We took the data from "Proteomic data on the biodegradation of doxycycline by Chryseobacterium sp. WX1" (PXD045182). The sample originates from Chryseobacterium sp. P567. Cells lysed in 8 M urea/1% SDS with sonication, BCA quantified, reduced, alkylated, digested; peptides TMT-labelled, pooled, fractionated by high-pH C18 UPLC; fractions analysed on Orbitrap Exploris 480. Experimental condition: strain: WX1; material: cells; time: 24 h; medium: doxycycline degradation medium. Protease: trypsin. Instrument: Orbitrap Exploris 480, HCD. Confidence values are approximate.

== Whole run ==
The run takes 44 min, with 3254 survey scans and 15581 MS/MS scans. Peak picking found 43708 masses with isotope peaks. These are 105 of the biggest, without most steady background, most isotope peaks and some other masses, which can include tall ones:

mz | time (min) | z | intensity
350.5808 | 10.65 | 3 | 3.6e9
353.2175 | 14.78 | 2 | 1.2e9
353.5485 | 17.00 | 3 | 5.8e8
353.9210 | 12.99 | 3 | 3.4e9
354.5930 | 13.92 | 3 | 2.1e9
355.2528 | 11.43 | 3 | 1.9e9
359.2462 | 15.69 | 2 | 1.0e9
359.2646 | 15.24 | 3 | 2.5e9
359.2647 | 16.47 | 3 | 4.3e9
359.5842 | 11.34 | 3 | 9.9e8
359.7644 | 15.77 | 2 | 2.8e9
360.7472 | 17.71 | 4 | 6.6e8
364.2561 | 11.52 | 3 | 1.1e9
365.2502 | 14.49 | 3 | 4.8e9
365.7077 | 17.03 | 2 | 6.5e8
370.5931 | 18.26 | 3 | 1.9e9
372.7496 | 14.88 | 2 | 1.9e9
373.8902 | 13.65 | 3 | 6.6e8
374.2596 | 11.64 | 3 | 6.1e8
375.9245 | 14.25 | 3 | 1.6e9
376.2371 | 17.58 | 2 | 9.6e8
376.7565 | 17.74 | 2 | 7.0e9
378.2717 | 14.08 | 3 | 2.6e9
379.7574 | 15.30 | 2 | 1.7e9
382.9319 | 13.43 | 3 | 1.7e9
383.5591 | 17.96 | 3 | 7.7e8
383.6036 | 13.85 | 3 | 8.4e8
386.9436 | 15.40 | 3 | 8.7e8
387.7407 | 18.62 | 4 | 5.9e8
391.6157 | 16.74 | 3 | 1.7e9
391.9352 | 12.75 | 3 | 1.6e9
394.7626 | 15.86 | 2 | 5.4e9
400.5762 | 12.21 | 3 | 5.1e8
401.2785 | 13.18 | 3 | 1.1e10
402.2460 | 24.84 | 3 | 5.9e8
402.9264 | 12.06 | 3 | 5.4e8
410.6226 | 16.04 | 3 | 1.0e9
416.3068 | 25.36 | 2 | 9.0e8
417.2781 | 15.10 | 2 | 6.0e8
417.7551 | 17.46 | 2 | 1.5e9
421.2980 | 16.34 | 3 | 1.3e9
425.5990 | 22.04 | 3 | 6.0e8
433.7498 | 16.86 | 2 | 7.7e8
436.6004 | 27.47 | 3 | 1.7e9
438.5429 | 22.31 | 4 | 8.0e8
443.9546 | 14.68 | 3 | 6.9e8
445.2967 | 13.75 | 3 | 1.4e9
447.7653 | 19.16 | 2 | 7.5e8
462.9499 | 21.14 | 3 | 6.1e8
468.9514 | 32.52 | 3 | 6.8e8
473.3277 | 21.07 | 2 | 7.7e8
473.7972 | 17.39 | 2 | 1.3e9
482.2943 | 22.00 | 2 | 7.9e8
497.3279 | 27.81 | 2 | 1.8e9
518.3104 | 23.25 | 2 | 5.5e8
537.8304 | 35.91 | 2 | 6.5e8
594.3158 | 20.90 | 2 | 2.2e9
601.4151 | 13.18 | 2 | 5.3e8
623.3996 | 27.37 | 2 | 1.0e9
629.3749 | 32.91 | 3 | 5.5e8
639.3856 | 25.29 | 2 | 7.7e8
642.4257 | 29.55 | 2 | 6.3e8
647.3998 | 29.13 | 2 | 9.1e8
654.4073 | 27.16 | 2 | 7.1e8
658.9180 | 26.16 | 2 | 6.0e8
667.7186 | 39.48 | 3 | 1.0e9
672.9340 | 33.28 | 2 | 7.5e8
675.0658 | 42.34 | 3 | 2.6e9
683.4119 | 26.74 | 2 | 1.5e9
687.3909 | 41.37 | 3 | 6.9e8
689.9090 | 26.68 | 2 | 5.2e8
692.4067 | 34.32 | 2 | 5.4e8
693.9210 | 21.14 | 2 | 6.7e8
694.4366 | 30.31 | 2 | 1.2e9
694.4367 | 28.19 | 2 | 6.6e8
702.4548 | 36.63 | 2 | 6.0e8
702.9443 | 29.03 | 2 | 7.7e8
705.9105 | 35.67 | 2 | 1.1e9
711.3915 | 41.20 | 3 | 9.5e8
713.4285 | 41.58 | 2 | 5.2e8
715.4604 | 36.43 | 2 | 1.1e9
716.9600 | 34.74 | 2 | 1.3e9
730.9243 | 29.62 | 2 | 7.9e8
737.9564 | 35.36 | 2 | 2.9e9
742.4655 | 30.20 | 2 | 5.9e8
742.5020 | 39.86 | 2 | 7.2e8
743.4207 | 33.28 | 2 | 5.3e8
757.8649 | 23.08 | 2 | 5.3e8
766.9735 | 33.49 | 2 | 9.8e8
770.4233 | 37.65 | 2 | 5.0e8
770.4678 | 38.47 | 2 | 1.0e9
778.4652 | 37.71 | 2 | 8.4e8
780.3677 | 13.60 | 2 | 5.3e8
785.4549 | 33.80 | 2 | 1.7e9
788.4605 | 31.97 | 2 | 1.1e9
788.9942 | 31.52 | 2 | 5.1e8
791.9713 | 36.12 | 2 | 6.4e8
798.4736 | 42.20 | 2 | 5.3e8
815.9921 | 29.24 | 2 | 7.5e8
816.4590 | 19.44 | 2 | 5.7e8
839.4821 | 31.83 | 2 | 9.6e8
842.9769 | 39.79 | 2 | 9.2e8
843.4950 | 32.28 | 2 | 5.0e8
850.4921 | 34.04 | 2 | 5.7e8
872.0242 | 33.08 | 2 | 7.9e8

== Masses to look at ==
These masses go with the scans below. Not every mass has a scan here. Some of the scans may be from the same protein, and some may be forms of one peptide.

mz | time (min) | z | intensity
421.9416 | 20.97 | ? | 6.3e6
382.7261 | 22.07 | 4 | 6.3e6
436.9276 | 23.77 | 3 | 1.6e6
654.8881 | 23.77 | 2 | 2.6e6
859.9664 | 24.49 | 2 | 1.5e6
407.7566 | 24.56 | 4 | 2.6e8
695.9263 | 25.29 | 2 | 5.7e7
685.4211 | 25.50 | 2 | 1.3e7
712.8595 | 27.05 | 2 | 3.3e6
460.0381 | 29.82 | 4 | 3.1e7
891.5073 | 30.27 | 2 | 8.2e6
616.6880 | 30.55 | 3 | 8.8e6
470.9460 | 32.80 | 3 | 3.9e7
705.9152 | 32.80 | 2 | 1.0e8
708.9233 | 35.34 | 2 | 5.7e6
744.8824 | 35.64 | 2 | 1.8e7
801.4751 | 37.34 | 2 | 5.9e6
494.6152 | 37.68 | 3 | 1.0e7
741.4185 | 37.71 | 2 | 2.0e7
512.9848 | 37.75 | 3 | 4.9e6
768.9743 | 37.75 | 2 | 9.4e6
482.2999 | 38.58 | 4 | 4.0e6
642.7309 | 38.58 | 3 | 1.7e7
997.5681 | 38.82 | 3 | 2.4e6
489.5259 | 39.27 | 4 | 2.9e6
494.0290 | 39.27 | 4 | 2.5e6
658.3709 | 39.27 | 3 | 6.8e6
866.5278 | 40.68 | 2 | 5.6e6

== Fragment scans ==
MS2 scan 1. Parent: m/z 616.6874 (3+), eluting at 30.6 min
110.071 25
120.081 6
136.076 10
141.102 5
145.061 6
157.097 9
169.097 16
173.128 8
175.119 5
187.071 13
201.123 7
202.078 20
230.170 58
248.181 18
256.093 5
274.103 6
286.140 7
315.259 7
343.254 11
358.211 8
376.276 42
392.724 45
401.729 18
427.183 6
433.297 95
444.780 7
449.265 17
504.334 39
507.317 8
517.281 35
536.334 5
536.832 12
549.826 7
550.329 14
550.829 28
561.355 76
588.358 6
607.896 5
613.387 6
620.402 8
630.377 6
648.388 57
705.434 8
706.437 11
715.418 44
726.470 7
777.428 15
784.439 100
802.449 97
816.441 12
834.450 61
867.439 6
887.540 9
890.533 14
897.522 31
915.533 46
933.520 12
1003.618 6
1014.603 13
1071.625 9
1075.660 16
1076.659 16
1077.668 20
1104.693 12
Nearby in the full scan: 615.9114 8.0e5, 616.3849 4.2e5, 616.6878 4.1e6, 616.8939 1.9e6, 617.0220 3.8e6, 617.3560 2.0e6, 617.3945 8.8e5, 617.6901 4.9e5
Fragment assignments:
- y1 +K[TMT6plex], 376.276
- y2 +G, 433.297
- y3 +A, 504.334
- y4 +G, 561.355
- y5 +S, 648.388
- y6 +E, 777.428
- y7 +G, 834.450
- y8 +V, 933.520
- b3 +[TMT6plex]-TGE, 517.281
- b5 +VV, 715.418
- b6 +S, 802.449
- b7 +I, 915.533
- b8 +V, 1014.603
- b9 +G, 1071.625
- y5-H2O, 630.377
- y7-H2O, 816.441
- b6-H2O, 784.439
- b7-H2O, 897.522
- a7, 887.540
- SG internal, 145.061
- VG internal, 157.097
- SI-CO internal, 173.128
- GE internal, 187.071
- SI internal, 201.123
- GES-H2O internal, 256.093
- GES internal, 274.103
- GEV internal, 286.140
- intact tag, 230.170
ID: [TMT6plex]-TGEVVSIVGESGAGK[TMT6plex] [99%]

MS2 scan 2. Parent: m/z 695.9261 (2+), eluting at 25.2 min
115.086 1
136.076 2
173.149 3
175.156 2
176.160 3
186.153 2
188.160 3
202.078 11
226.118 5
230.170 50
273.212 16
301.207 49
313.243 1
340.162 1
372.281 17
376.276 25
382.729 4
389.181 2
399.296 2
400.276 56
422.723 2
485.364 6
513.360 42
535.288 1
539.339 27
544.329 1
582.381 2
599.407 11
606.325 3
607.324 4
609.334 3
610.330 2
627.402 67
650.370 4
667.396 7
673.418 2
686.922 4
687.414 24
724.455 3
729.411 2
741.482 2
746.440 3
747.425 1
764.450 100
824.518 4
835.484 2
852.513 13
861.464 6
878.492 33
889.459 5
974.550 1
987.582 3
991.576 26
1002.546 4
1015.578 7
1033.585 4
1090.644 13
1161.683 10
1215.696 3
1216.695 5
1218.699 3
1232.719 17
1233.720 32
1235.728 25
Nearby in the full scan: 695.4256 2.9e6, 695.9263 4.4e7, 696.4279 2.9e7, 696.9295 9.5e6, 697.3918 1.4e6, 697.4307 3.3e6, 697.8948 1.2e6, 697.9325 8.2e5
Fragment assignments:
- y1 +K[TMT6plex], 376.276
- y2 +Y, 539.339
- y3 +Q, 667.396
- y4 +P, 764.450
- y4²⁺, 382.729
- y5 +N, 878.492
- y6 +L, 991.576
- y7 +V, 1090.644
- b1 +[TMT6plex]-A, 301.207
- b2 +V, 400.276
- b3 +L, 513.360
- b4 +N, 627.402
- b5 +P, 724.455
- b6 +Q, 852.513
- b7 +Y, 1015.578
- y3-NH3, 650.370
- y4-H2O, 746.440
- y4-NH3, 747.425
- y5-NH3, 861.464
- y6-NH3, 974.550
- b6-NH3, 835.484
- a1, 273.212
- a2, 372.281
- a3, 485.364
- a4, 599.407
- a6, 824.518
- a7, 987.582
- prec-H2O²⁺, 686.922
- prec-NH3²⁺, 687.414
- PQ internal, 226.118
- NPQ internal, 340.162
- PQY internal, 389.181
- imm Y, 136.076
- intact tag, 230.170
ID: [TMT6plex]-AVLNPQYK[TMT6plex] [99%]

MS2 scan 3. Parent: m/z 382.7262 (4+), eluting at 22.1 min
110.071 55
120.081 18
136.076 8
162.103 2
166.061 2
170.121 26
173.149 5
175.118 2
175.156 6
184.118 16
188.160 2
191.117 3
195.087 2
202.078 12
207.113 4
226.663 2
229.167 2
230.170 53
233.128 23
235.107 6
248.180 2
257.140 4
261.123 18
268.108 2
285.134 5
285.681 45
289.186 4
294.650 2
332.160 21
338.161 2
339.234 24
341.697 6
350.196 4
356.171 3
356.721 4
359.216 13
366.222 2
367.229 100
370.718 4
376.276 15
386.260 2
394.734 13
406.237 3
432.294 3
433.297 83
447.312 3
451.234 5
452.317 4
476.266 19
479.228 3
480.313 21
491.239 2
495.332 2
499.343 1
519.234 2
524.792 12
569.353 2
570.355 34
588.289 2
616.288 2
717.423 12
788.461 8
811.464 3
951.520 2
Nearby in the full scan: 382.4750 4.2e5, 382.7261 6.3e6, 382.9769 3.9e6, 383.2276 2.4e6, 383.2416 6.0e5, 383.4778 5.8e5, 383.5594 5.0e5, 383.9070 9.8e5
Fragment assignments:
- y1 +K[TMT6plex], 376.276
- y2 +G, 433.297
- y3 +H, 570.355
- y3²⁺, 285.681
- y4 +F, 717.423
- y4²⁺, 359.216
- y5 +A, 788.461
- y5²⁺, 394.734
- y6 +Y, 951.520
- y6²⁺, 476.266
- y7²⁺ +P, 524.792
- y7³⁺, 350.196
- b1 +[TMT6plex]-H, 367.229
- b1²⁺, 184.118
- b2 +L, 480.313
- b3²⁺ +P, 289.186
- b4²⁺ +Y, 370.718
- b5 +A, 811.464
- b5²⁺, 406.237
- a1, 339.234
- a2, 452.317
- HG internal, 195.087
- YA-CO internal, 207.113
- PY-CO internal, 233.128
- YA internal, 235.107
- FH-CO internal, 257.140
- PY internal, 261.123
- FH internal, 285.134
- PYA internal, 332.160
- AFH internal, 356.171
- PYAF internal, 479.228
- YAFH internal, 519.234
- PYAFH internal, 616.288
- imm H, 110.071
- imm F, 120.081
- imm Y, 136.076
- intact tag, 230.170
ID: [TMT6plex]-HLPYAFHGK[TMT6plex] [99%]

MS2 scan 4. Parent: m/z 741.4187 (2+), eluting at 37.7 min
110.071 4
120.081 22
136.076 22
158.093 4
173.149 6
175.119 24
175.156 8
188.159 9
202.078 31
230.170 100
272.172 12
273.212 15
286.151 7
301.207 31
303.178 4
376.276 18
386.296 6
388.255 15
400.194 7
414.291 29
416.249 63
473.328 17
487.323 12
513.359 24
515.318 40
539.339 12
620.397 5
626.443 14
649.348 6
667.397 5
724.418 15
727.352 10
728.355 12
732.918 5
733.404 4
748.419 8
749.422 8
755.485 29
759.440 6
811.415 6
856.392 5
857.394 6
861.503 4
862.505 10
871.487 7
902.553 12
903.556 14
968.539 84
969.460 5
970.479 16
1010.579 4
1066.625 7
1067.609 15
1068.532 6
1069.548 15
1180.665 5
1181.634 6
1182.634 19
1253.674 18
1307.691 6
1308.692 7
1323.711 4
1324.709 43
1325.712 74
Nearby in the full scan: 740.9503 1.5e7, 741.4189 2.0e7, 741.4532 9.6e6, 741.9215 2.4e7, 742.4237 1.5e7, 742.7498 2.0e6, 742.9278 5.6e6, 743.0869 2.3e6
Fragment assignments:
- y1 +R, 175.119
- y2 +Q, 303.178
- y5 +FYN, 727.352
- y6 +E, 856.392
- y9 +LVL, 1181.634
- b1 +[TMT6plex]-A, 301.207
- b2 +L, 414.291
- b3 +V, 513.359
- b4 +L, 626.443
- b5 +E, 755.485
- b6 +F, 902.553
- y1-NH3, 158.093
- y2-NH3, 286.151
- y3-NH3, 400.194
- a1, 273.212
- a2, 386.296
- imm F, 120.081
- imm Y, 136.076
- intact tag, 230.170
ID: [TMT6plex]-ALVLEFYNQR [99%]

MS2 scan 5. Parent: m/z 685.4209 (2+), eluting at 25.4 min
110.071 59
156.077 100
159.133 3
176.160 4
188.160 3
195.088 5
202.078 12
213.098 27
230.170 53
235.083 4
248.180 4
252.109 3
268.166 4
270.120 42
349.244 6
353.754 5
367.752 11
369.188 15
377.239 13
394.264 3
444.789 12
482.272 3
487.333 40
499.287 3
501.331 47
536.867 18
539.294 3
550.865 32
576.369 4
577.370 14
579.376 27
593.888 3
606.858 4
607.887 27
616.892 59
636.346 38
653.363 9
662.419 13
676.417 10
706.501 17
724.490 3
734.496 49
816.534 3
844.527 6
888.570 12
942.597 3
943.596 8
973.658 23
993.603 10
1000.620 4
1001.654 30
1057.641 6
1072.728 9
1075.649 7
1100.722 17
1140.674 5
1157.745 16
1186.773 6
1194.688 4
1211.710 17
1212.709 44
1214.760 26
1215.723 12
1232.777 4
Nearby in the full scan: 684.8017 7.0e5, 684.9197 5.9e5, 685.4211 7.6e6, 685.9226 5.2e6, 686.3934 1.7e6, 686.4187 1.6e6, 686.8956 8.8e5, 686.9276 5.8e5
Fragment assignments:
- y1 +H, 156.077
- y2 +G, 213.098
- y3 +G, 270.120
- y4 +V, 369.188
- y5 +L, 482.272
- y6 +G, 539.294
- y7 +P, 636.346
- y8 +K[TMT6plex], 993.603
- b1 +[TMT6plex]-F, 377.239
- b2 +K[TMT6plex], 734.496
- b4 +PG, 888.570
- b4²⁺, 444.789
- b5 +L, 1001.654
- b5²⁺, 501.331
- b6 +V, 1100.722
- b6²⁺, 550.865
- b7 +G, 1157.745
- b7²⁺, 579.376
- b8 +G, 1214.760
- b8²⁺, 607.887
- y2-H2O, 195.088
- y3-H2O, 252.109
- a1, 349.244
- a2, 706.501
- a5, 973.658
- a6, 1072.728
- a8, 1186.773
- prec-H2O²⁺, 676.417
- PGL internal, 268.166
- imm H, 110.071
- intact tag, 230.170
ID: [TMT6plex]-FK[TMT6plex]PGLVGGH [99%]

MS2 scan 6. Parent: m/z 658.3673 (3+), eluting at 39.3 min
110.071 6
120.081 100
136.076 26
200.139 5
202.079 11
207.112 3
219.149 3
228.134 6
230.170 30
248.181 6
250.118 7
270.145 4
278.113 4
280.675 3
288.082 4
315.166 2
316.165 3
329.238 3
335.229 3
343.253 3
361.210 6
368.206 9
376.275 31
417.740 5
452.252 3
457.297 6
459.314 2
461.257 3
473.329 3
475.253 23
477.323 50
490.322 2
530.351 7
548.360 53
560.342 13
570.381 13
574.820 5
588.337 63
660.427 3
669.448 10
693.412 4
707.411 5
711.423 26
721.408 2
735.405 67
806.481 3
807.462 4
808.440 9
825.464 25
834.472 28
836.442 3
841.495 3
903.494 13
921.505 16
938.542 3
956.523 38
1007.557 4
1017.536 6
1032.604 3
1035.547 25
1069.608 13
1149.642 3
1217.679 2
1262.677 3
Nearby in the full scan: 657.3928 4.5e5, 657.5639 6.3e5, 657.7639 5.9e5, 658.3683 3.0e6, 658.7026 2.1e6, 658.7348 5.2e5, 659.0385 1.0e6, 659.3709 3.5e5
Fragment assignments:
- y1 +K[TMT6plex], 376.275
- y2 +T, 477.323
- y3 +A, 548.360
- y4 +Y, 711.423
- y5 +N, 825.464
- y6 +I, 938.542
- b1 +[TMT6plex]-M, 361.210
- b2 +N, 475.253
- b3 +I, 588.337
- b4 +F, 735.405
- b5 +V, 834.472
- b6 +S, 921.505
- b7 +N, 1035.547
- b9 +IN, 1262.677
- y2-H2O, 459.314
- y3-H2O, 530.351
- y4-H2O, 693.412
- y5-H2O, 807.462
- y5-NH3, 808.440
- b6-H2O, 903.494
- b7-H2O, 1017.536
- a3, 560.342
- a4, 707.411
- a5, 806.481
- a7, 1007.557
- NI-CO internal, 200.139
- NI internal, 228.134
- NY-CO internal, 250.118
- NY internal, 278.113
- SNI internal, 315.166
- imm F, 120.081
- imm Y, 136.076
- intact tag, 230.170
ID: [TMT6plex]-MNIFVSNINYATK[TMT6plex] [99%]

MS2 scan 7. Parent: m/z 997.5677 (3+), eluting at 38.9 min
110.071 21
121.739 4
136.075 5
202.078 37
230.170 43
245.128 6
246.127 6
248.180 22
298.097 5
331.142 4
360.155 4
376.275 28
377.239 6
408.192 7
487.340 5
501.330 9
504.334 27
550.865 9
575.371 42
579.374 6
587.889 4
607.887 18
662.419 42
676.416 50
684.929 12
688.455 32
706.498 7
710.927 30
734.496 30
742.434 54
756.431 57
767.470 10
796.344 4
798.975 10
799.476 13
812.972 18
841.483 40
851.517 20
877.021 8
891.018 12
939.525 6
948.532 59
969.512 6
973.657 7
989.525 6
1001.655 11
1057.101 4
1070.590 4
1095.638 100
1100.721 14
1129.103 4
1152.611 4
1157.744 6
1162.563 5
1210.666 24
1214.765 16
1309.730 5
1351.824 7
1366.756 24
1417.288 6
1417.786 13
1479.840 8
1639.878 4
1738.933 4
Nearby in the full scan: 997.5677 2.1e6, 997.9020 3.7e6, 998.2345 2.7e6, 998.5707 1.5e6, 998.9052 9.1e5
Relative to scan 5, this peptide measures about 1620.85 Da heavier. Shared peaks include scan 5's b5, b5²⁺, b6, b6²⁺, b7, b7²⁺, b8 and b8²⁺.
Fragment assignments:
- y1 +K[TMT6plex], 376.275
- y2 +Q, 504.334
- y3 +A, 575.371
- y4 +L, 688.455
- y5 +Y, 851.517
- y7 +PF, 1095.638
- y8 +D, 1210.666
- y9 +V, 1309.730
- y10 +G, 1366.756
- y11 +I, 1479.840
- y12 +C[Carbamidomethyl], 1639.878
- y19²⁺, 1129.103
- b1 +[TMT6plex]-F, 377.239
- b2 +K[TMT6plex], 734.496
- b5 +PGL, 1001.655
- b5²⁺, 501.330
- b6 +V, 1100.721
- b6²⁺, 550.865
- b7 +G, 1157.744
- b7²⁺, 579.374
- b8 +G, 1214.765
- b8²⁺, 607.887
- b9 +H, 1351.824
- b9²⁺, 676.416
- b10²⁺ +C[Carbamidomethyl], 756.431
- b11²⁺ +I, 812.972
- b12²⁺ +G, 841.483
- b13²⁺ +V, 891.018
- b14²⁺ +D, 948.532
- b16²⁺ +PF, 1070.590
- b14-H2O²⁺, 939.525
- a2, 706.498
- a5, 973.657
- PF internal, 245.128
- HC[Carbamidomethyl] internal, 298.097
- C[Carbamidomethyl]IG internal, 331.142
- DPF internal, 360.155
- PFY internal, 408.192
- imm H, 110.071
- imm Y, 136.075
- intact tag, 230.170
ID: [TMT6plex]-FK[TMT6plex]PGLVGGHC[Carbamidomethyl]IGVDPFYLAQK[TMT6plex] [99%]

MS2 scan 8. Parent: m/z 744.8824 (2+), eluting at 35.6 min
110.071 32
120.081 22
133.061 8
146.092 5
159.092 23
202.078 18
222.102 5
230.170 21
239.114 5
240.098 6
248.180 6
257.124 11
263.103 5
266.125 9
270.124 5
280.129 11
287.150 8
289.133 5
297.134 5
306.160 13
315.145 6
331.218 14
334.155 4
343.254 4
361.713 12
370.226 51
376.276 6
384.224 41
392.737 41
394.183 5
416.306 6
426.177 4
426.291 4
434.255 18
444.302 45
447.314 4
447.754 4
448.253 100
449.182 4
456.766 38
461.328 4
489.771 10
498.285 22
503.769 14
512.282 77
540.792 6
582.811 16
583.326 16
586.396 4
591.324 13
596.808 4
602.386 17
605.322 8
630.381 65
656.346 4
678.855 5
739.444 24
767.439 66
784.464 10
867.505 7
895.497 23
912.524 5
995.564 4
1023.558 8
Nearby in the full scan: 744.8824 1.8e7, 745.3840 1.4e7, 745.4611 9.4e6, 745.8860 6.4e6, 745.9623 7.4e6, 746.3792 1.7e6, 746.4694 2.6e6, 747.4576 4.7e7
Fragment assignments:
- y1 +N, 133.061
- y2 +F, 280.129
- b1 +[TMT6plex]-T, 331.218
- b2 +L, 444.302
- b3 +W, 630.381
- b4 +H, 767.439
- b4²⁺, 384.224
- b5 +Q, 895.497
- b5²⁺, 448.253
- b6 +Q, 1023.558
- b6²⁺, 512.282
- b7²⁺ +W, 605.322
- b8²⁺ +F, 678.855
- y2-NH3, 263.103
- y3-NH3, 449.182
- b2-H2O, 426.291
- b6-NH3²⁺, 503.769
- b7-NH3²⁺, 596.808
- a2, 416.306
- a3, 602.386
- a4, 739.444
- a5, 867.505
- a6, 995.564
- QQ internal, 257.124
- HQ internal, 266.125
- QW-CO internal, 287.150
- WF-CO internal, 306.160
- QW internal, 315.145
- WF internal, 334.155
- HQQ internal, 394.183
- imm H, 110.071
- imm F, 120.081
- imm W, 159.092
- intact tag, 230.170
ID: [TMT6plex]-TLWHQQWFN [99%]

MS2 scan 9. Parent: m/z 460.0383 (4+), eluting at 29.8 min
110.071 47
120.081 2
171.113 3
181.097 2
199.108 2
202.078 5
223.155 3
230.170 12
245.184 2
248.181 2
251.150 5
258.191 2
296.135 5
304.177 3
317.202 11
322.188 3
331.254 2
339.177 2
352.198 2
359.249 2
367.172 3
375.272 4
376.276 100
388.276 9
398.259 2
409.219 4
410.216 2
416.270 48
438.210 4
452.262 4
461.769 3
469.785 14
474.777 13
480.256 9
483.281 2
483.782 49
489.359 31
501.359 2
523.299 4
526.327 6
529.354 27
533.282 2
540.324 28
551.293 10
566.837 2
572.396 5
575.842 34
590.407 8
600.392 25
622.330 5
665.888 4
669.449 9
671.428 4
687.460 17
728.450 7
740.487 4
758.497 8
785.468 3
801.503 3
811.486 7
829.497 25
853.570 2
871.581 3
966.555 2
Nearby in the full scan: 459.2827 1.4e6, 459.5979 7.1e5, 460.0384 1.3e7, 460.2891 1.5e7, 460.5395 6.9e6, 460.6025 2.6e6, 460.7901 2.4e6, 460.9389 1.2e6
Fragment assignments:
- y1 +K[TMT6plex], 376.276
- y2 +I, 489.359
- y2²⁺, 245.184
- y3 +T, 590.407
- y4 +P, 687.460
- y5 +A, 758.497
- y6 +L, 871.581
- b1 +[TMT6plex]-S, 317.202
- b2 +V, 416.270
- b3 +I, 529.354
- b4 +A, 600.392
- b5 +A, 671.428
- b6 +G, 728.450
- b7 +T, 829.497
- b8 +H, 966.555
- b8²⁺, 483.782
- b9²⁺ +L, 540.324
- b10²⁺ +A, 575.842
- y1-NH3, 359.249
- y3-H2O, 572.396
- y4-H2O, 669.449
- y5-H2O, 740.487
- y6-H2O, 853.570
- b2-H2O, 398.259
- b7-H2O, 811.486
- b8-H2O²⁺, 474.777
- b10-H2O²⁺, 566.837
- b12-H2O²⁺, 665.888
- a2, 388.276
- a3, 501.359
- a7, 801.503
- PT-CO internal, 171.113
- PT-H2O internal, 181.097
- PT internal, 199.108
- HL-CO internal, 223.155
- HL internal, 251.150
- GTH internal, 296.135
- HLA internal, 322.188
- THL internal, 352.198
- AGTH internal, 367.172
- GTHL internal, 409.219
- imm H, 110.071
- intact tag, 230.170
ID: [TMT6plex]-SVIAAGTHLAPTIK[TMT6plex] [99%]

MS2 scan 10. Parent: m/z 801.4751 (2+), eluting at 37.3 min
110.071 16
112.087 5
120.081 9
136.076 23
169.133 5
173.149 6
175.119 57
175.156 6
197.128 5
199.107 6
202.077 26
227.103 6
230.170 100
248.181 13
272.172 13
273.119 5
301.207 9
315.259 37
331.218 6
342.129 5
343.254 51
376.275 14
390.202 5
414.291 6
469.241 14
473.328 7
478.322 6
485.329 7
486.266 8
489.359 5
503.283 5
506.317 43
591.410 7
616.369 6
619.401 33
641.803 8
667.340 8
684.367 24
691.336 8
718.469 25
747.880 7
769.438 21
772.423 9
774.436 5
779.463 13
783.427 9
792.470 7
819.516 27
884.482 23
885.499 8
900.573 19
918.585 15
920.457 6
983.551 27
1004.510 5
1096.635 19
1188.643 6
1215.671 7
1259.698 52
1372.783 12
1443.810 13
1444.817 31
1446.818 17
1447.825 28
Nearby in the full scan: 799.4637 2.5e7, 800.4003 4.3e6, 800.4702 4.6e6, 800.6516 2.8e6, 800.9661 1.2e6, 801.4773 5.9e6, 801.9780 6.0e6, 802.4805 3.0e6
Fragment assignments:
- y1 +R, 175.119
- y4 +PVD, 486.266
- y6 +PT, 684.367
- y8 +TV, 884.482
- y9 +V, 983.551
- y10 +I, 1096.635
- y11 +Y, 1259.698
- b1 +[TMT6plex]-I, 343.254
- b2 +Y, 506.317
- b3 +I, 619.401
- b4 +V, 718.469
- b5 +T, 819.516
- b6 +V, 918.585
- y2-NH3, 273.119
- y4-NH3, 469.241
- y6-NH3, 667.340
- b6-H2O, 900.573
- a1, 315.259
- a2, 478.322
- a3, 591.410
- prec-H2O²⁺, 792.470
- VP-CO internal, 169.133
- VP internal, 197.128
- PT internal, 199.107
- imm R-NH3, 112.087
- imm Y, 136.076
- intact tag, 230.170
ID: [TMT6plex]-IYIVTVPTPVDR [99%]

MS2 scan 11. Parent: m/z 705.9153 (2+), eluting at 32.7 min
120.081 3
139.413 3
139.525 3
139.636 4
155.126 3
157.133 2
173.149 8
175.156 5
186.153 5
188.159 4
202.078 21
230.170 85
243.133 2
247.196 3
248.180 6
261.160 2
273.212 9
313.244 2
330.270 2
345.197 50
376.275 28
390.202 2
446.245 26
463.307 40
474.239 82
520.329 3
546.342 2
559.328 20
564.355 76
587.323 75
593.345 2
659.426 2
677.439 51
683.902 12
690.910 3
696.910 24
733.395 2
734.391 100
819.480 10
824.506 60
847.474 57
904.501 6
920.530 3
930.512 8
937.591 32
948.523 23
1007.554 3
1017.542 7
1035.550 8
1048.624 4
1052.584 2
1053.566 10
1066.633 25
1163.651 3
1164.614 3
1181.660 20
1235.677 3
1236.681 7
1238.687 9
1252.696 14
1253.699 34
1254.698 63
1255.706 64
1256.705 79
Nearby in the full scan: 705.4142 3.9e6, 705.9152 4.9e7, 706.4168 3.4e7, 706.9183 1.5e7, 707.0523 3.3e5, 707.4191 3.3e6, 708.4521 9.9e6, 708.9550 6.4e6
Fragment assignments:
- y1 +K[TMT6plex], 376.275
- y2 +S, 463.307
- y3 +T, 564.355
- y4 +I, 677.439
- y5 +F, 824.506
- y6 +L, 937.591
- y7 +E, 1066.633
- b1 +[TMT6plex]-D, 345.197
- b2 +E, 474.239
- b3 +L, 587.323
- b4 +F, 734.391
- b5 +I, 847.474
- b6 +T, 948.523
- b7 +S, 1035.550
- y3-H2O, 546.342
- y4-H2O, 659.426
- y7-H2O, 1048.624
- b6-H2O, 930.512
- b7-H2O, 1017.542
- a2, 446.245
- a3, 559.328
- a5, 819.480
- a6, 920.530
- a7, 1007.554
- prec-H2O²⁺, 696.910
- EL internal, 243.133
- LF internal, 261.160
- ELF internal, 390.202
- imm F, 120.081
- intact tag, 230.170
ID: [TMT6plex]-DELFITSK[TMT6plex] [99%]

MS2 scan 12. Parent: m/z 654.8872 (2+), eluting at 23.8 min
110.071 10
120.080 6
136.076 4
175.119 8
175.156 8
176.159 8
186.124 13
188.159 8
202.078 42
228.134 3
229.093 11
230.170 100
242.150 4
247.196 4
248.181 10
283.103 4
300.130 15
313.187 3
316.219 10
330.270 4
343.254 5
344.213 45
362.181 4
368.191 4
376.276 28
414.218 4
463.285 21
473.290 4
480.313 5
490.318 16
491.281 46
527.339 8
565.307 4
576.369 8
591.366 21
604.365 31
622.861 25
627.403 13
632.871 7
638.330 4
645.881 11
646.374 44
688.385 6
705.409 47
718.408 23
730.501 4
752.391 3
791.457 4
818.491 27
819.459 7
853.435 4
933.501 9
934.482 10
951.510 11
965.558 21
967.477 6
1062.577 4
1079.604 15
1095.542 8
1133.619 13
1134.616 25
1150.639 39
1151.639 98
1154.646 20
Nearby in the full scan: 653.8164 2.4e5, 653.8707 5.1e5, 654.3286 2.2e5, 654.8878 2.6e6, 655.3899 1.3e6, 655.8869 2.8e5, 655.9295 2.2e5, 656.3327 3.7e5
Fragment assignments:
- y1 +K[TMT6plex], 376.276
- y2 +N, 490.318
- y3 +T, 591.366
- y4 +N, 705.409
- y5 +I, 818.491
- y6 +F, 965.558
- b1 +[TMT6plex]-N, 344.213
- b2 +F, 491.281
- b3 +I, 604.365
- b4 +N, 718.408
- b5 +T, 819.459
- b6 +N, 933.501
- y2-NH3, 473.290
- y4-NH3, 688.385
- a1, 316.219
- a2, 463.285
- a3, 576.369
- a5, 791.457
- prec-H2O²⁺, 645.881
- prec-NH3²⁺, 646.374
- IN internal, 228.134
- imm F, 120.080
- intact tag, 230.170
ID: [TMT6plex]-NFINTNK[TMT6plex] [99%]

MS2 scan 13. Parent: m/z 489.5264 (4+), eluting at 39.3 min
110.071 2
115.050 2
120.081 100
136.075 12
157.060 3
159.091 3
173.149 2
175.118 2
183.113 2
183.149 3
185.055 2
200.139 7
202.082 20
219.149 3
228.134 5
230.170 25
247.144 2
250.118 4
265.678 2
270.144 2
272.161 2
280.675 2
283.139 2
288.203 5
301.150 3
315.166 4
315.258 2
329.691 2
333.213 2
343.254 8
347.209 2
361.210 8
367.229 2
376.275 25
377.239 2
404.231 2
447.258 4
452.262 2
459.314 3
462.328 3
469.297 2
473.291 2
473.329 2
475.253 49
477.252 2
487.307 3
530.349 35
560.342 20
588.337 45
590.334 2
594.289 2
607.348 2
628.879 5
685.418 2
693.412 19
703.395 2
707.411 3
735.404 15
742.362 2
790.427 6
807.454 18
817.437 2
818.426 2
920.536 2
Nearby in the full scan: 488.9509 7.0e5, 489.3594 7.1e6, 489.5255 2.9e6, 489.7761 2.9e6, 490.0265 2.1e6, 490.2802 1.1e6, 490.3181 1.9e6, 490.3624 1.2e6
Compared with scan 6, this peptide measures about 18.00 Da lighter. Shared peaks include that scan's b1, b2, b3, b4 and y1. Moved by the same mass: scan 6's y2 to 459.314, y3 to 530.349, y4 to 693.412, y5 to 807.454, y6 to 920.536.
Fragment assignments:
- y1 +K[TMT6plex], 376.275
- y2 +T[Dehydrated], 459.314
- y3 +A, 530.349
- y3²⁺, 265.678
- y4 +Y, 693.412
- y4²⁺, 347.209
- y5 +N, 807.454
- y5²⁺, 404.231
- y6 +I, 920.536
- b1 +[TMT6plex]-M, 361.210
- b2 +N, 475.253
- b3 +I, 588.337
- b4 +F, 735.404
- y5-NH3, 790.427
- y6-NH3²⁺, 452.262
- a1, 333.213
- a2, 447.258
- a3, 560.342
- a4, 707.411
- NI-CO internal, 200.139
- SN internal, 202.082
- FV-CO internal, 219.149
- NI internal, 228.134
- FV internal, 247.144
- VSN-H2O internal, 283.139
- VSN internal, 301.150
- SNI internal, 315.166
- imm F, 120.081
- imm Y, 136.075
- intact tag, 230.170
ID: [TMT6plex]-MNIFVSNINYAT[Dehydrated]K[TMT6plex] [90%]

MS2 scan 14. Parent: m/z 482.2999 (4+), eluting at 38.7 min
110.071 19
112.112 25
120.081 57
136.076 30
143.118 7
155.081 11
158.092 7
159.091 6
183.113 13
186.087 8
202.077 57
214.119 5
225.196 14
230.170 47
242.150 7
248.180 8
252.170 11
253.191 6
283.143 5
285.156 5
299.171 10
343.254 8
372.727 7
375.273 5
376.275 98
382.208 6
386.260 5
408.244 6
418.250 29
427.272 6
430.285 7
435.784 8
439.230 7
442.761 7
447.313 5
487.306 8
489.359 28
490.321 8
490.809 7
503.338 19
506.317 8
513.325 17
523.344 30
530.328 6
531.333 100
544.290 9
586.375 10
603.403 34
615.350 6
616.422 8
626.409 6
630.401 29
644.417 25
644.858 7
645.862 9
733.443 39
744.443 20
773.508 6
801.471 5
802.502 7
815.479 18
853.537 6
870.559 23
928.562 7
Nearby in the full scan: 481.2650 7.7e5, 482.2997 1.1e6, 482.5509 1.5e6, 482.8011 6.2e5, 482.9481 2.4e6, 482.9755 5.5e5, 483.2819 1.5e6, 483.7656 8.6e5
Fragment assignments:
- y1 +K[TMT6plex], 376.275
- y2 +L, 489.359
- y3 +N, 603.403
- y5 +GL, 773.508
- y6 +P, 870.559
- y6²⁺, 435.784
- b2 +[TMT6plex]-ST, 418.250
- b3 +L, 531.333
- b4 +V, 630.401
- b5 +N, 744.443
- b6 +A, 815.479
- b7 +L, 928.562
- y3-NH3, 586.375
- y6-NH3, 853.537
- y6-NH3²⁺, 427.272
- b3-H2O, 513.325
- a3, 503.338
- PG internal, 155.081
- NA-CO internal, 158.092
- NA internal, 186.087
- VN internal, 214.119
- LQ internal, 242.150
- VNA internal, 285.156
- NAL internal, 299.171
- PGLN internal, 382.208
- intact tag, 230.170
ID: [TMT6plex]-STLVNALQPGLNLK[TMT6plex] [99%]

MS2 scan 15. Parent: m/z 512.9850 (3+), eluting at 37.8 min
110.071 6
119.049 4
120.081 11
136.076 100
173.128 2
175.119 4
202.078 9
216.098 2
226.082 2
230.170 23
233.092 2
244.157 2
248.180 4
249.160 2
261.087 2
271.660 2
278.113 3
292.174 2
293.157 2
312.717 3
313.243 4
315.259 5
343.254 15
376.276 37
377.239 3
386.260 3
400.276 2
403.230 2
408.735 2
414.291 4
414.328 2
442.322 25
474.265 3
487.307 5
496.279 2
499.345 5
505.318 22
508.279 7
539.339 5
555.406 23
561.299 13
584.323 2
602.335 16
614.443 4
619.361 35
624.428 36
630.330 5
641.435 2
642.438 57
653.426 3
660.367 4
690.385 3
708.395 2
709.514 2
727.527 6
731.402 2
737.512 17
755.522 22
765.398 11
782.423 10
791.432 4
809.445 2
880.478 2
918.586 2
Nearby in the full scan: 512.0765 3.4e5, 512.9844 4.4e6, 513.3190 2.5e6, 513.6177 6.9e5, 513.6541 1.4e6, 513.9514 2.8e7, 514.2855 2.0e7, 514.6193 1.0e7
Fragment assignments:
- y1 +K[TMT6plex], 376.276
- y2 +E, 505.318
- y3 +N, 619.361
- y4 +Y, 782.423
- b1 +[TMT6plex]-I, 343.254
- b2 +V, 442.322
- b3 +L, 555.406
- b4 +S, 642.438
- b5 +L, 755.522
- b6 +Y, 918.586
- y2-H2O, 487.307
- y2-H2O²⁺, 244.157
- y3-NH3, 602.335
- y4-NH3, 765.398
- b4-H2O, 624.428
- b5-H2O, 737.512
- a1, 315.259
- a2, 414.328
- a4, 614.443
- a5, 727.527
- YN internal, 278.113
- imm Y, 136.076
- intact tag, 230.170
ID: [TMT6plex]-IVLSLYNEK[TMT6plex] [99%]

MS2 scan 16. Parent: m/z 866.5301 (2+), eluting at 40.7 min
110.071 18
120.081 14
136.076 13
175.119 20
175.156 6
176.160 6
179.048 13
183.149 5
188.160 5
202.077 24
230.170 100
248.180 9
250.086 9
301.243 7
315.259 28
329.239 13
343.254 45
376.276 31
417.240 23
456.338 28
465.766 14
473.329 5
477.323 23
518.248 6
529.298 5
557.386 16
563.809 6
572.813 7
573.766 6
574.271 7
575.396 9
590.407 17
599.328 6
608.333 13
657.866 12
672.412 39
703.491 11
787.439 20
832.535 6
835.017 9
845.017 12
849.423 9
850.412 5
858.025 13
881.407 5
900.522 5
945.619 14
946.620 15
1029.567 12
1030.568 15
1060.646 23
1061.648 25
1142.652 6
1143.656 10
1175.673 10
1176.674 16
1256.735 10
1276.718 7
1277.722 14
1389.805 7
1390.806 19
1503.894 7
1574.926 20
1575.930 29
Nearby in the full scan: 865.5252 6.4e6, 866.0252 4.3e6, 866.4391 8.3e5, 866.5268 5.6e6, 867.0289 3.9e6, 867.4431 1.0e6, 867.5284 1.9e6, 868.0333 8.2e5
Fragment assignments:
- y1 +K[TMT6plex], 376.276
- y2 +T, 477.323
- y3 +L, 590.407
- y4 +I, 703.491
- y5 +E, 832.535
- y6 +I, 945.619
- y7 +D, 1060.646
- y8 +N[Deamidated], 1175.673
- y9 +T, 1276.718
- y10 +L, 1389.805
- b1 +[TMT6plex]-I, 343.254
- b2 +L, 456.338
- b3 +T, 557.386
- b4 +N[Deamidated], 672.412
- b5 +D, 787.439
- b6 +I, 900.522
- b7 +E, 1029.567
- b8 +I, 1142.652
- a1, 315.259
- intact tag, 230.170
- y6 iso1, 946.620
- b7 iso1, 1030.568
- y7 iso1, 1061.648
ID: [TMT6plex]-ILTN[Deamidated]DIEILTK[TMT6plex] [99%]

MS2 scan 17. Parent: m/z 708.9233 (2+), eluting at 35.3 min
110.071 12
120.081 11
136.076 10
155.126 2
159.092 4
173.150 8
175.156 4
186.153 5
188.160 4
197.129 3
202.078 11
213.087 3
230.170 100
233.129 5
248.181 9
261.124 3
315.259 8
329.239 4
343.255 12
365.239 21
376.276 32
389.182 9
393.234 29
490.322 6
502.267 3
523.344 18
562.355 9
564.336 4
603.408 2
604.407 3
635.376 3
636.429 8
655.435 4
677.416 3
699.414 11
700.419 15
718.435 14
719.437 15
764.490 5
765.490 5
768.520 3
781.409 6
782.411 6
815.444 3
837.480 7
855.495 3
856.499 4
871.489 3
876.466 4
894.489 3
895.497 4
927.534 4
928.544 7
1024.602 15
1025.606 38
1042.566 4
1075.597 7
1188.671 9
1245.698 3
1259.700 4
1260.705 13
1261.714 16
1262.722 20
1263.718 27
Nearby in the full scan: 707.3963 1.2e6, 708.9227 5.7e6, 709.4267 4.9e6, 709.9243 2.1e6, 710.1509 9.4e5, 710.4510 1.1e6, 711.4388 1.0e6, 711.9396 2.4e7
Fragment assignments:
- y1 +K[TMT6plex], 376.276
- y2 +W, 562.355
- y3 +H, 699.414
- y5 +LN[Deamidated], 927.534
- b1 +[TMT6plex]-I, 343.255
- b2 +F, 490.322
- b3 +L, 603.408
- b4 +N[Deamidated], 718.435
- b5 +H, 855.495
- b5-H2O, 837.480
- a1, 315.259
- imm H, 110.071
- imm F, 120.081
- imm W, 159.092
- intact tag, 230.170
ID: [TMT6plex]-IFLN[Deamidated]HWK[TMT6plex] [99%]

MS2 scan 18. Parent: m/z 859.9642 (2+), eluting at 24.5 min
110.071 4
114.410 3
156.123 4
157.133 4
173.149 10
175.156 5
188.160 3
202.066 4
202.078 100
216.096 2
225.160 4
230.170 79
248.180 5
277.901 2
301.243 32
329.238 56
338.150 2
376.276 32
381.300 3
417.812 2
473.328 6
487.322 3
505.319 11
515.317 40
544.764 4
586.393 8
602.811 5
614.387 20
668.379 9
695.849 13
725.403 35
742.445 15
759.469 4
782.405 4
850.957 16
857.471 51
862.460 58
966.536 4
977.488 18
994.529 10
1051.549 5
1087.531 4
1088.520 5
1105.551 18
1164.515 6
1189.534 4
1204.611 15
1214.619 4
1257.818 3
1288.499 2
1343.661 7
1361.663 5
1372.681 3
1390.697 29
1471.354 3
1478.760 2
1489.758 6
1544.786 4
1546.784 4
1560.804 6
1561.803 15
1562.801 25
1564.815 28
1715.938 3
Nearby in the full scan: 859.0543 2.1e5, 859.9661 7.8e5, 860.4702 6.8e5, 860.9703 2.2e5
Fragment assignments:
- y1 +K[TMT6plex], 376.276
- y2 +E, 505.319
- y3 +Y, 668.379
- y4 +G, 725.403
- y5 +H, 862.460
- y6 +D, 977.488
- y7 +Q, 1105.551
- y8 +V, 1204.611
- y8²⁺, 602.811
- y9 +W, 1390.697
- y9²⁺, 695.849
- b1 +[TMT6plex]-V, 329.238
- b2 +W, 515.317
- b3 +V, 614.387
- b4 +Q, 742.445
- b5 +D, 857.471
- b6 +H, 994.529
- b7 +G, 1051.549
- b8 +Y, 1214.619
- b9 +E, 1343.661
- y7-H2O, 1087.531
- y7-NH3, 1088.520
- y7-NH3²⁺, 544.764
- y9-H2O, 1372.681
- a1, 301.243
- a2, 487.322
- a3, 586.393
- a6, 966.536
- prec-H2O²⁺, 850.957
- imm H, 110.071
- intact tag, 230.170
ID: [TMT6plex]-VWVQDHGYEK[TMT6plex] [99%]

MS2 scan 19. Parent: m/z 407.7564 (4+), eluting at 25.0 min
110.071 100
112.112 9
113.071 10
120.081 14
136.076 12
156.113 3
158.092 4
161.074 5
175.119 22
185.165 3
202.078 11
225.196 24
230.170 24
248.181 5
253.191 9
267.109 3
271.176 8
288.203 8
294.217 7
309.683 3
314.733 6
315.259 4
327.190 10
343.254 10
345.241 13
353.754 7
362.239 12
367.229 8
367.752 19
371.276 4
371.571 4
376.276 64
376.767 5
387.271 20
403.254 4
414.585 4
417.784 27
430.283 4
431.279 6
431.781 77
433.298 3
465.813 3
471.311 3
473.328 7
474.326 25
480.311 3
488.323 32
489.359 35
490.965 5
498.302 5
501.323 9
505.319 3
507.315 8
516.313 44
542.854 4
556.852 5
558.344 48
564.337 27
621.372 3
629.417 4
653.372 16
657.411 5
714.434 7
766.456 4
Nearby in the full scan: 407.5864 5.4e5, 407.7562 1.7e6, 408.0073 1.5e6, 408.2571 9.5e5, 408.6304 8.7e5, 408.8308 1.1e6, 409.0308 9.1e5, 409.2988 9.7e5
Fragment assignments:
- y1 +R, 175.119
- y2 +I, 288.203
- y3 +V, 387.271
- y4 +E, 516.313
- y5 +H, 653.372
- y5²⁺, 327.190
- y6 +L, 766.456
- b1²⁺ +[TMT6plex]-K[TMT6plex], 294.217
- b2²⁺ +F, 367.752
- b3²⁺ +Q, 431.781
- b4²⁺ +L, 488.323
- b5²⁺ +H, 556.852
- b5³⁺, 371.571
- b6²⁺ +E, 621.372
- b6³⁺, 414.585
- y1-NH3, 158.092
- y2-NH3, 271.176
- y4-H2O, 498.302
- prec-H2O⁴⁺, 403.254
- HE internal, 267.109
- imm H, 110.071
- imm F, 120.081
- intact tag, 230.170
ID: [TMT6plex]-K[TMT6plex]FQLHEVIR [99%]

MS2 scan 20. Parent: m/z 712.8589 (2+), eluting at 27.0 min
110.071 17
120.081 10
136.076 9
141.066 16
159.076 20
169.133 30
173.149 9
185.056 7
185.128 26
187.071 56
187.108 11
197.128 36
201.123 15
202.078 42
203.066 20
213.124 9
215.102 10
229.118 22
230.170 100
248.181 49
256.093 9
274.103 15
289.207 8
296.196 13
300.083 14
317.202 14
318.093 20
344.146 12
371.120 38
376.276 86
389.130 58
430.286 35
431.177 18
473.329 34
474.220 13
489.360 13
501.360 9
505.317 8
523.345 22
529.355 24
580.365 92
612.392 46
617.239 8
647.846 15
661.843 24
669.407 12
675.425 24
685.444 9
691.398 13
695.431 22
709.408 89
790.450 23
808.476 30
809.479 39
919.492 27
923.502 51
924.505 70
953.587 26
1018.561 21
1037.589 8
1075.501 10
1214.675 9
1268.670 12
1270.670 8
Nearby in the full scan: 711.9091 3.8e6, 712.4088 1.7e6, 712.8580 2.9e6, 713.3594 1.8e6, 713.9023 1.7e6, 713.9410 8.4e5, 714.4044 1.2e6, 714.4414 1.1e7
Fragment assignments:
- y1 +K[TMT6plex], 376.276
- y2 +F, 523.345
- y3 +G, 580.365
- y4 +E, 709.408
- y5 +V, 808.476
- y6 +D, 923.502
- b2 +AD, 187.071
- b3 +S, 274.103
- b4 +D, 389.130
- b6 +ID, 617.239
- y4-H2O, 691.398
- b3-H2O, 256.093
- b4-H2O, 371.120
- a2, 159.076
- DSD-H2O internal, 300.083
- DSD internal, 318.093
- DID internal, 344.146
- DSDI internal, 431.177
- imm F, 120.081
- intact tag, 230.170
ID: ADSDIDVEGFK[TMT6plex] [99%]

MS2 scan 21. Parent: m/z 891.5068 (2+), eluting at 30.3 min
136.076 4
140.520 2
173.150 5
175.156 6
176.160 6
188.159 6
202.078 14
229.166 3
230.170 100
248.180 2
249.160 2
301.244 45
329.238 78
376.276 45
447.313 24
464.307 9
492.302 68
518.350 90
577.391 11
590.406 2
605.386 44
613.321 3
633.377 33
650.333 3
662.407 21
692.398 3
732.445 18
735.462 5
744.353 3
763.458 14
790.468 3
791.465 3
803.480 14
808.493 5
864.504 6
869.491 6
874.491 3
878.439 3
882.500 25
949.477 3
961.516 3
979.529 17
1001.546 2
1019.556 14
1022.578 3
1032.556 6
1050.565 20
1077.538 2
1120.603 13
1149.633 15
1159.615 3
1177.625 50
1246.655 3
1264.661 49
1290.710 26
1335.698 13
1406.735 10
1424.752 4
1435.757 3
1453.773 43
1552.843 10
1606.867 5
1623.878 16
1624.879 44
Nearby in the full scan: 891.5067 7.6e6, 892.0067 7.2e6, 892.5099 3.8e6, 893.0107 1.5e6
Fragment assignments:
- y1 +K[TMT6plex], 376.276
- y2 +A, 447.313
- y3 +A, 518.350
- y4 +D, 633.377
- y5 +V, 732.445
- y6 +A, 803.480
- y8 +ES, 1019.556
- y9 +T, 1120.603
- y10 +G, 1177.625
- y11 +L, 1290.710
- y12 +Y, 1453.773
- b1 +[TMT6plex]-V, 329.238
- b2 +Y, 492.302
- b3 +L, 605.386
- b4 +G, 662.407
- b5 +T, 763.458
- b7 +ES, 979.529
- b8 +A, 1050.565
- b9 +V, 1149.633
- b10 +D, 1264.661
- b11 +A, 1335.698
- b12 +A, 1406.735
- y8-H2O, 1001.546
- y10-H2O, 1159.615
- y12-H2O, 1435.757
- b6-H2O, 874.491
- b7-H2O, 961.516
- b8-H2O, 1032.556
- b10-H2O, 1246.655
- a1, 301.244
- a2, 464.307
- a3, 577.391
- a5, 735.462
- a8, 1022.578
- prec-H2O²⁺, 882.500
- imm Y, 136.076
- intact tag, 230.170
ID: [TMT6plex]-VYLGTESAVDAAK[TMT6plex] [99%]

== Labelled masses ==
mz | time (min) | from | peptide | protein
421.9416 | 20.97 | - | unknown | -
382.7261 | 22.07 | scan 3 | [TMT6plex]-HLPYAFHGK[TMT6plex] | Hydroxymethylglutaryl-CoA synthase family protein (A0A411DJ81)
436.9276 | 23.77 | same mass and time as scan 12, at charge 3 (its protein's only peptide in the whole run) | [TMT6plex]-NFINTNK[TMT6plex] | Phosphatase PAP2 family protein (A0A411DN78) (rests on one peptide)
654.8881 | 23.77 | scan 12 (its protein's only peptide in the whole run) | [TMT6plex]-NFINTNK[TMT6plex] | Phosphatase PAP2 family protein (A0A411DN78) (rests on one peptide)
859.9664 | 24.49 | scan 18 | [TMT6plex]-VWVQDHGYEK[TMT6plex] | Glyoxal reductase (A0A0N0ZTD5)
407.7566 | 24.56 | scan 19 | [TMT6plex]-K[TMT6plex]FQLHEVIR | starch synthase (A0A411DPX3)
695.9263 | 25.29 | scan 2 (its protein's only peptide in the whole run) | [TMT6plex]-AVLNPQYK[TMT6plex] | DUF3945 domain-containing protein (A0A1N7QJ22) (rests on one peptide)
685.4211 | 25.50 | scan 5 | [TMT6plex]-FK[TMT6plex]PGLVGGH | Nucleotide sugar dehydrogenase (A0A411DQT2)
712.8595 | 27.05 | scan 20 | ADSDIDVEGFK[TMT6plex] | Hemin-degrading factor (A0A411DLP5)
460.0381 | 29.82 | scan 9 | [TMT6plex]-SVIAAGTHLAPTIK[TMT6plex] | Nucleotide sugar dehydrogenase (A0A411DQT2)
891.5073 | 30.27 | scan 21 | [TMT6plex]-VYLGTESAVDAAK[TMT6plex] | Hydroxymethylglutaryl-CoA synthase family protein (A0A411DJ81)
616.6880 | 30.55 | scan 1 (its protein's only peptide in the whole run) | [TMT6plex]-TGEVVSIVGESGAGK[TMT6plex] | Lipoprotein ABC transporter ATP-binding protein (A0A0N0ZVU5) (rests on one peptide)
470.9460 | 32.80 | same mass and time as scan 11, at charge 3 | [TMT6plex]-DELFITSK[TMT6plex] | Glyoxal reductase (A0A0N0ZTD5)
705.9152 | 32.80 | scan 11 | [TMT6plex]-DELFITSK[TMT6plex] | Glyoxal reductase (A0A0N0ZTD5)
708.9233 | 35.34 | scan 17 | [TMT6plex]-IFLN[Deamidated]HWK[TMT6plex] | Hemin-degrading factor (A0A411DLP5)
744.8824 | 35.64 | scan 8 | [TMT6plex]-TLWHQQWFN | Hemin-degrading factor (A0A411DLP5)
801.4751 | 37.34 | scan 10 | [TMT6plex]-IYIVTVPTPVDR | Nucleotide sugar dehydrogenase (A0A411DQT2)
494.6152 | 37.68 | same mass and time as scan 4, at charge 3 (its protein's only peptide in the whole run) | [TMT6plex]-ALVLEFYNQR | cobB (rests on one peptide)
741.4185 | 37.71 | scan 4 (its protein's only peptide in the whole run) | [TMT6plex]-ALVLEFYNQR | cobB (rests on one peptide)
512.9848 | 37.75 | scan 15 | [TMT6plex]-IVLSLYNEK[TMT6plex] | a variant or close relative of starch synthase (A0A411DPX3)
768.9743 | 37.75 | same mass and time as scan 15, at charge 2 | [TMT6plex]-IVLSLYNEK[TMT6plex] | a variant or close relative of starch synthase (A0A411DPX3)
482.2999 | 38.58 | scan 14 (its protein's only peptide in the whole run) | [TMT6plex]-STLVNALQPGLNLK[TMT6plex] | rsgA (rests on one peptide)
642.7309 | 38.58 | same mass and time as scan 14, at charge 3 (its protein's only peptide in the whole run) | [TMT6plex]-STLVNALQPGLNLK[TMT6plex] | rsgA (rests on one peptide)
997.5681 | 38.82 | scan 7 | [TMT6plex]-FK[TMT6plex]PGLVGGHC[Carbamidomethyl]IGVDPFYLAQK[TMT6plex] | Nucleotide sugar dehydrogenase (A0A411DQT2)
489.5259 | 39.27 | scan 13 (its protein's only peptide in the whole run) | [TMT6plex]-MNIFVSNINYAT[Dehydrated]K[TMT6plex] | RNA-binding protein (A0A411DTJ1) (rests on one peptide)
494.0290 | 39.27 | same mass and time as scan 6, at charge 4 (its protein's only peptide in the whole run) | [TMT6plex]-MNIFVSNINYATK[TMT6plex] | RNA-binding protein (A0A411DTJ1) (rests on one peptide)
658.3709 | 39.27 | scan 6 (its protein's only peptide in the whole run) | [TMT6plex]-MNIFVSNINYATK[TMT6plex] | RNA-binding protein (A0A411DTJ1) (rests on one peptide)
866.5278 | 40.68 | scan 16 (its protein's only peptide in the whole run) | [TMT6plex]-ILTN[Deamidated]DIEILTK[TMT6plex] | OsmC family peroxiredoxin (A0AAD0YZC0) (rests on one peptide)

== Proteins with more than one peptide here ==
- Scans 3 and 21: 2 peptides of Hydroxymethylglutaryl-CoA synthase family protein (EU348_04215, A0A411DJ81, Chryseobacterium indologenes). These scans cover residues 76-88 and 268-276 of its 442 residues.
- Scans 5, 7, 9 and 10: 4 peptides of Nucleotide sugar dehydrogenase (EU348_16750, A0A411DQT2, Chryseobacterium indologenes). These scans cover residues 88-99, 198-211 and 261-281 of its 431 residues.
- Scans 8, 17 and 20: 3 peptides of Hemin-degrading factor (EU348_08910, A0A411DLP5, Chryseobacterium indologenes). These scans cover residues 106-112, 178-188 and 265-273 of its 342 residues.
- Scans 11 and 18: 2 peptides of Glyoxal reductase (AOB46_16060, A0A0N0ZTD5, Chryseobacterium indologenes). These scans cover residues 75-92 of its 291 residues.
- Scans 15 and 19: 2 peptides of starch synthase (EU348_14985, A0A411DPX3, Chryseobacterium indologenes) or of its close relatives.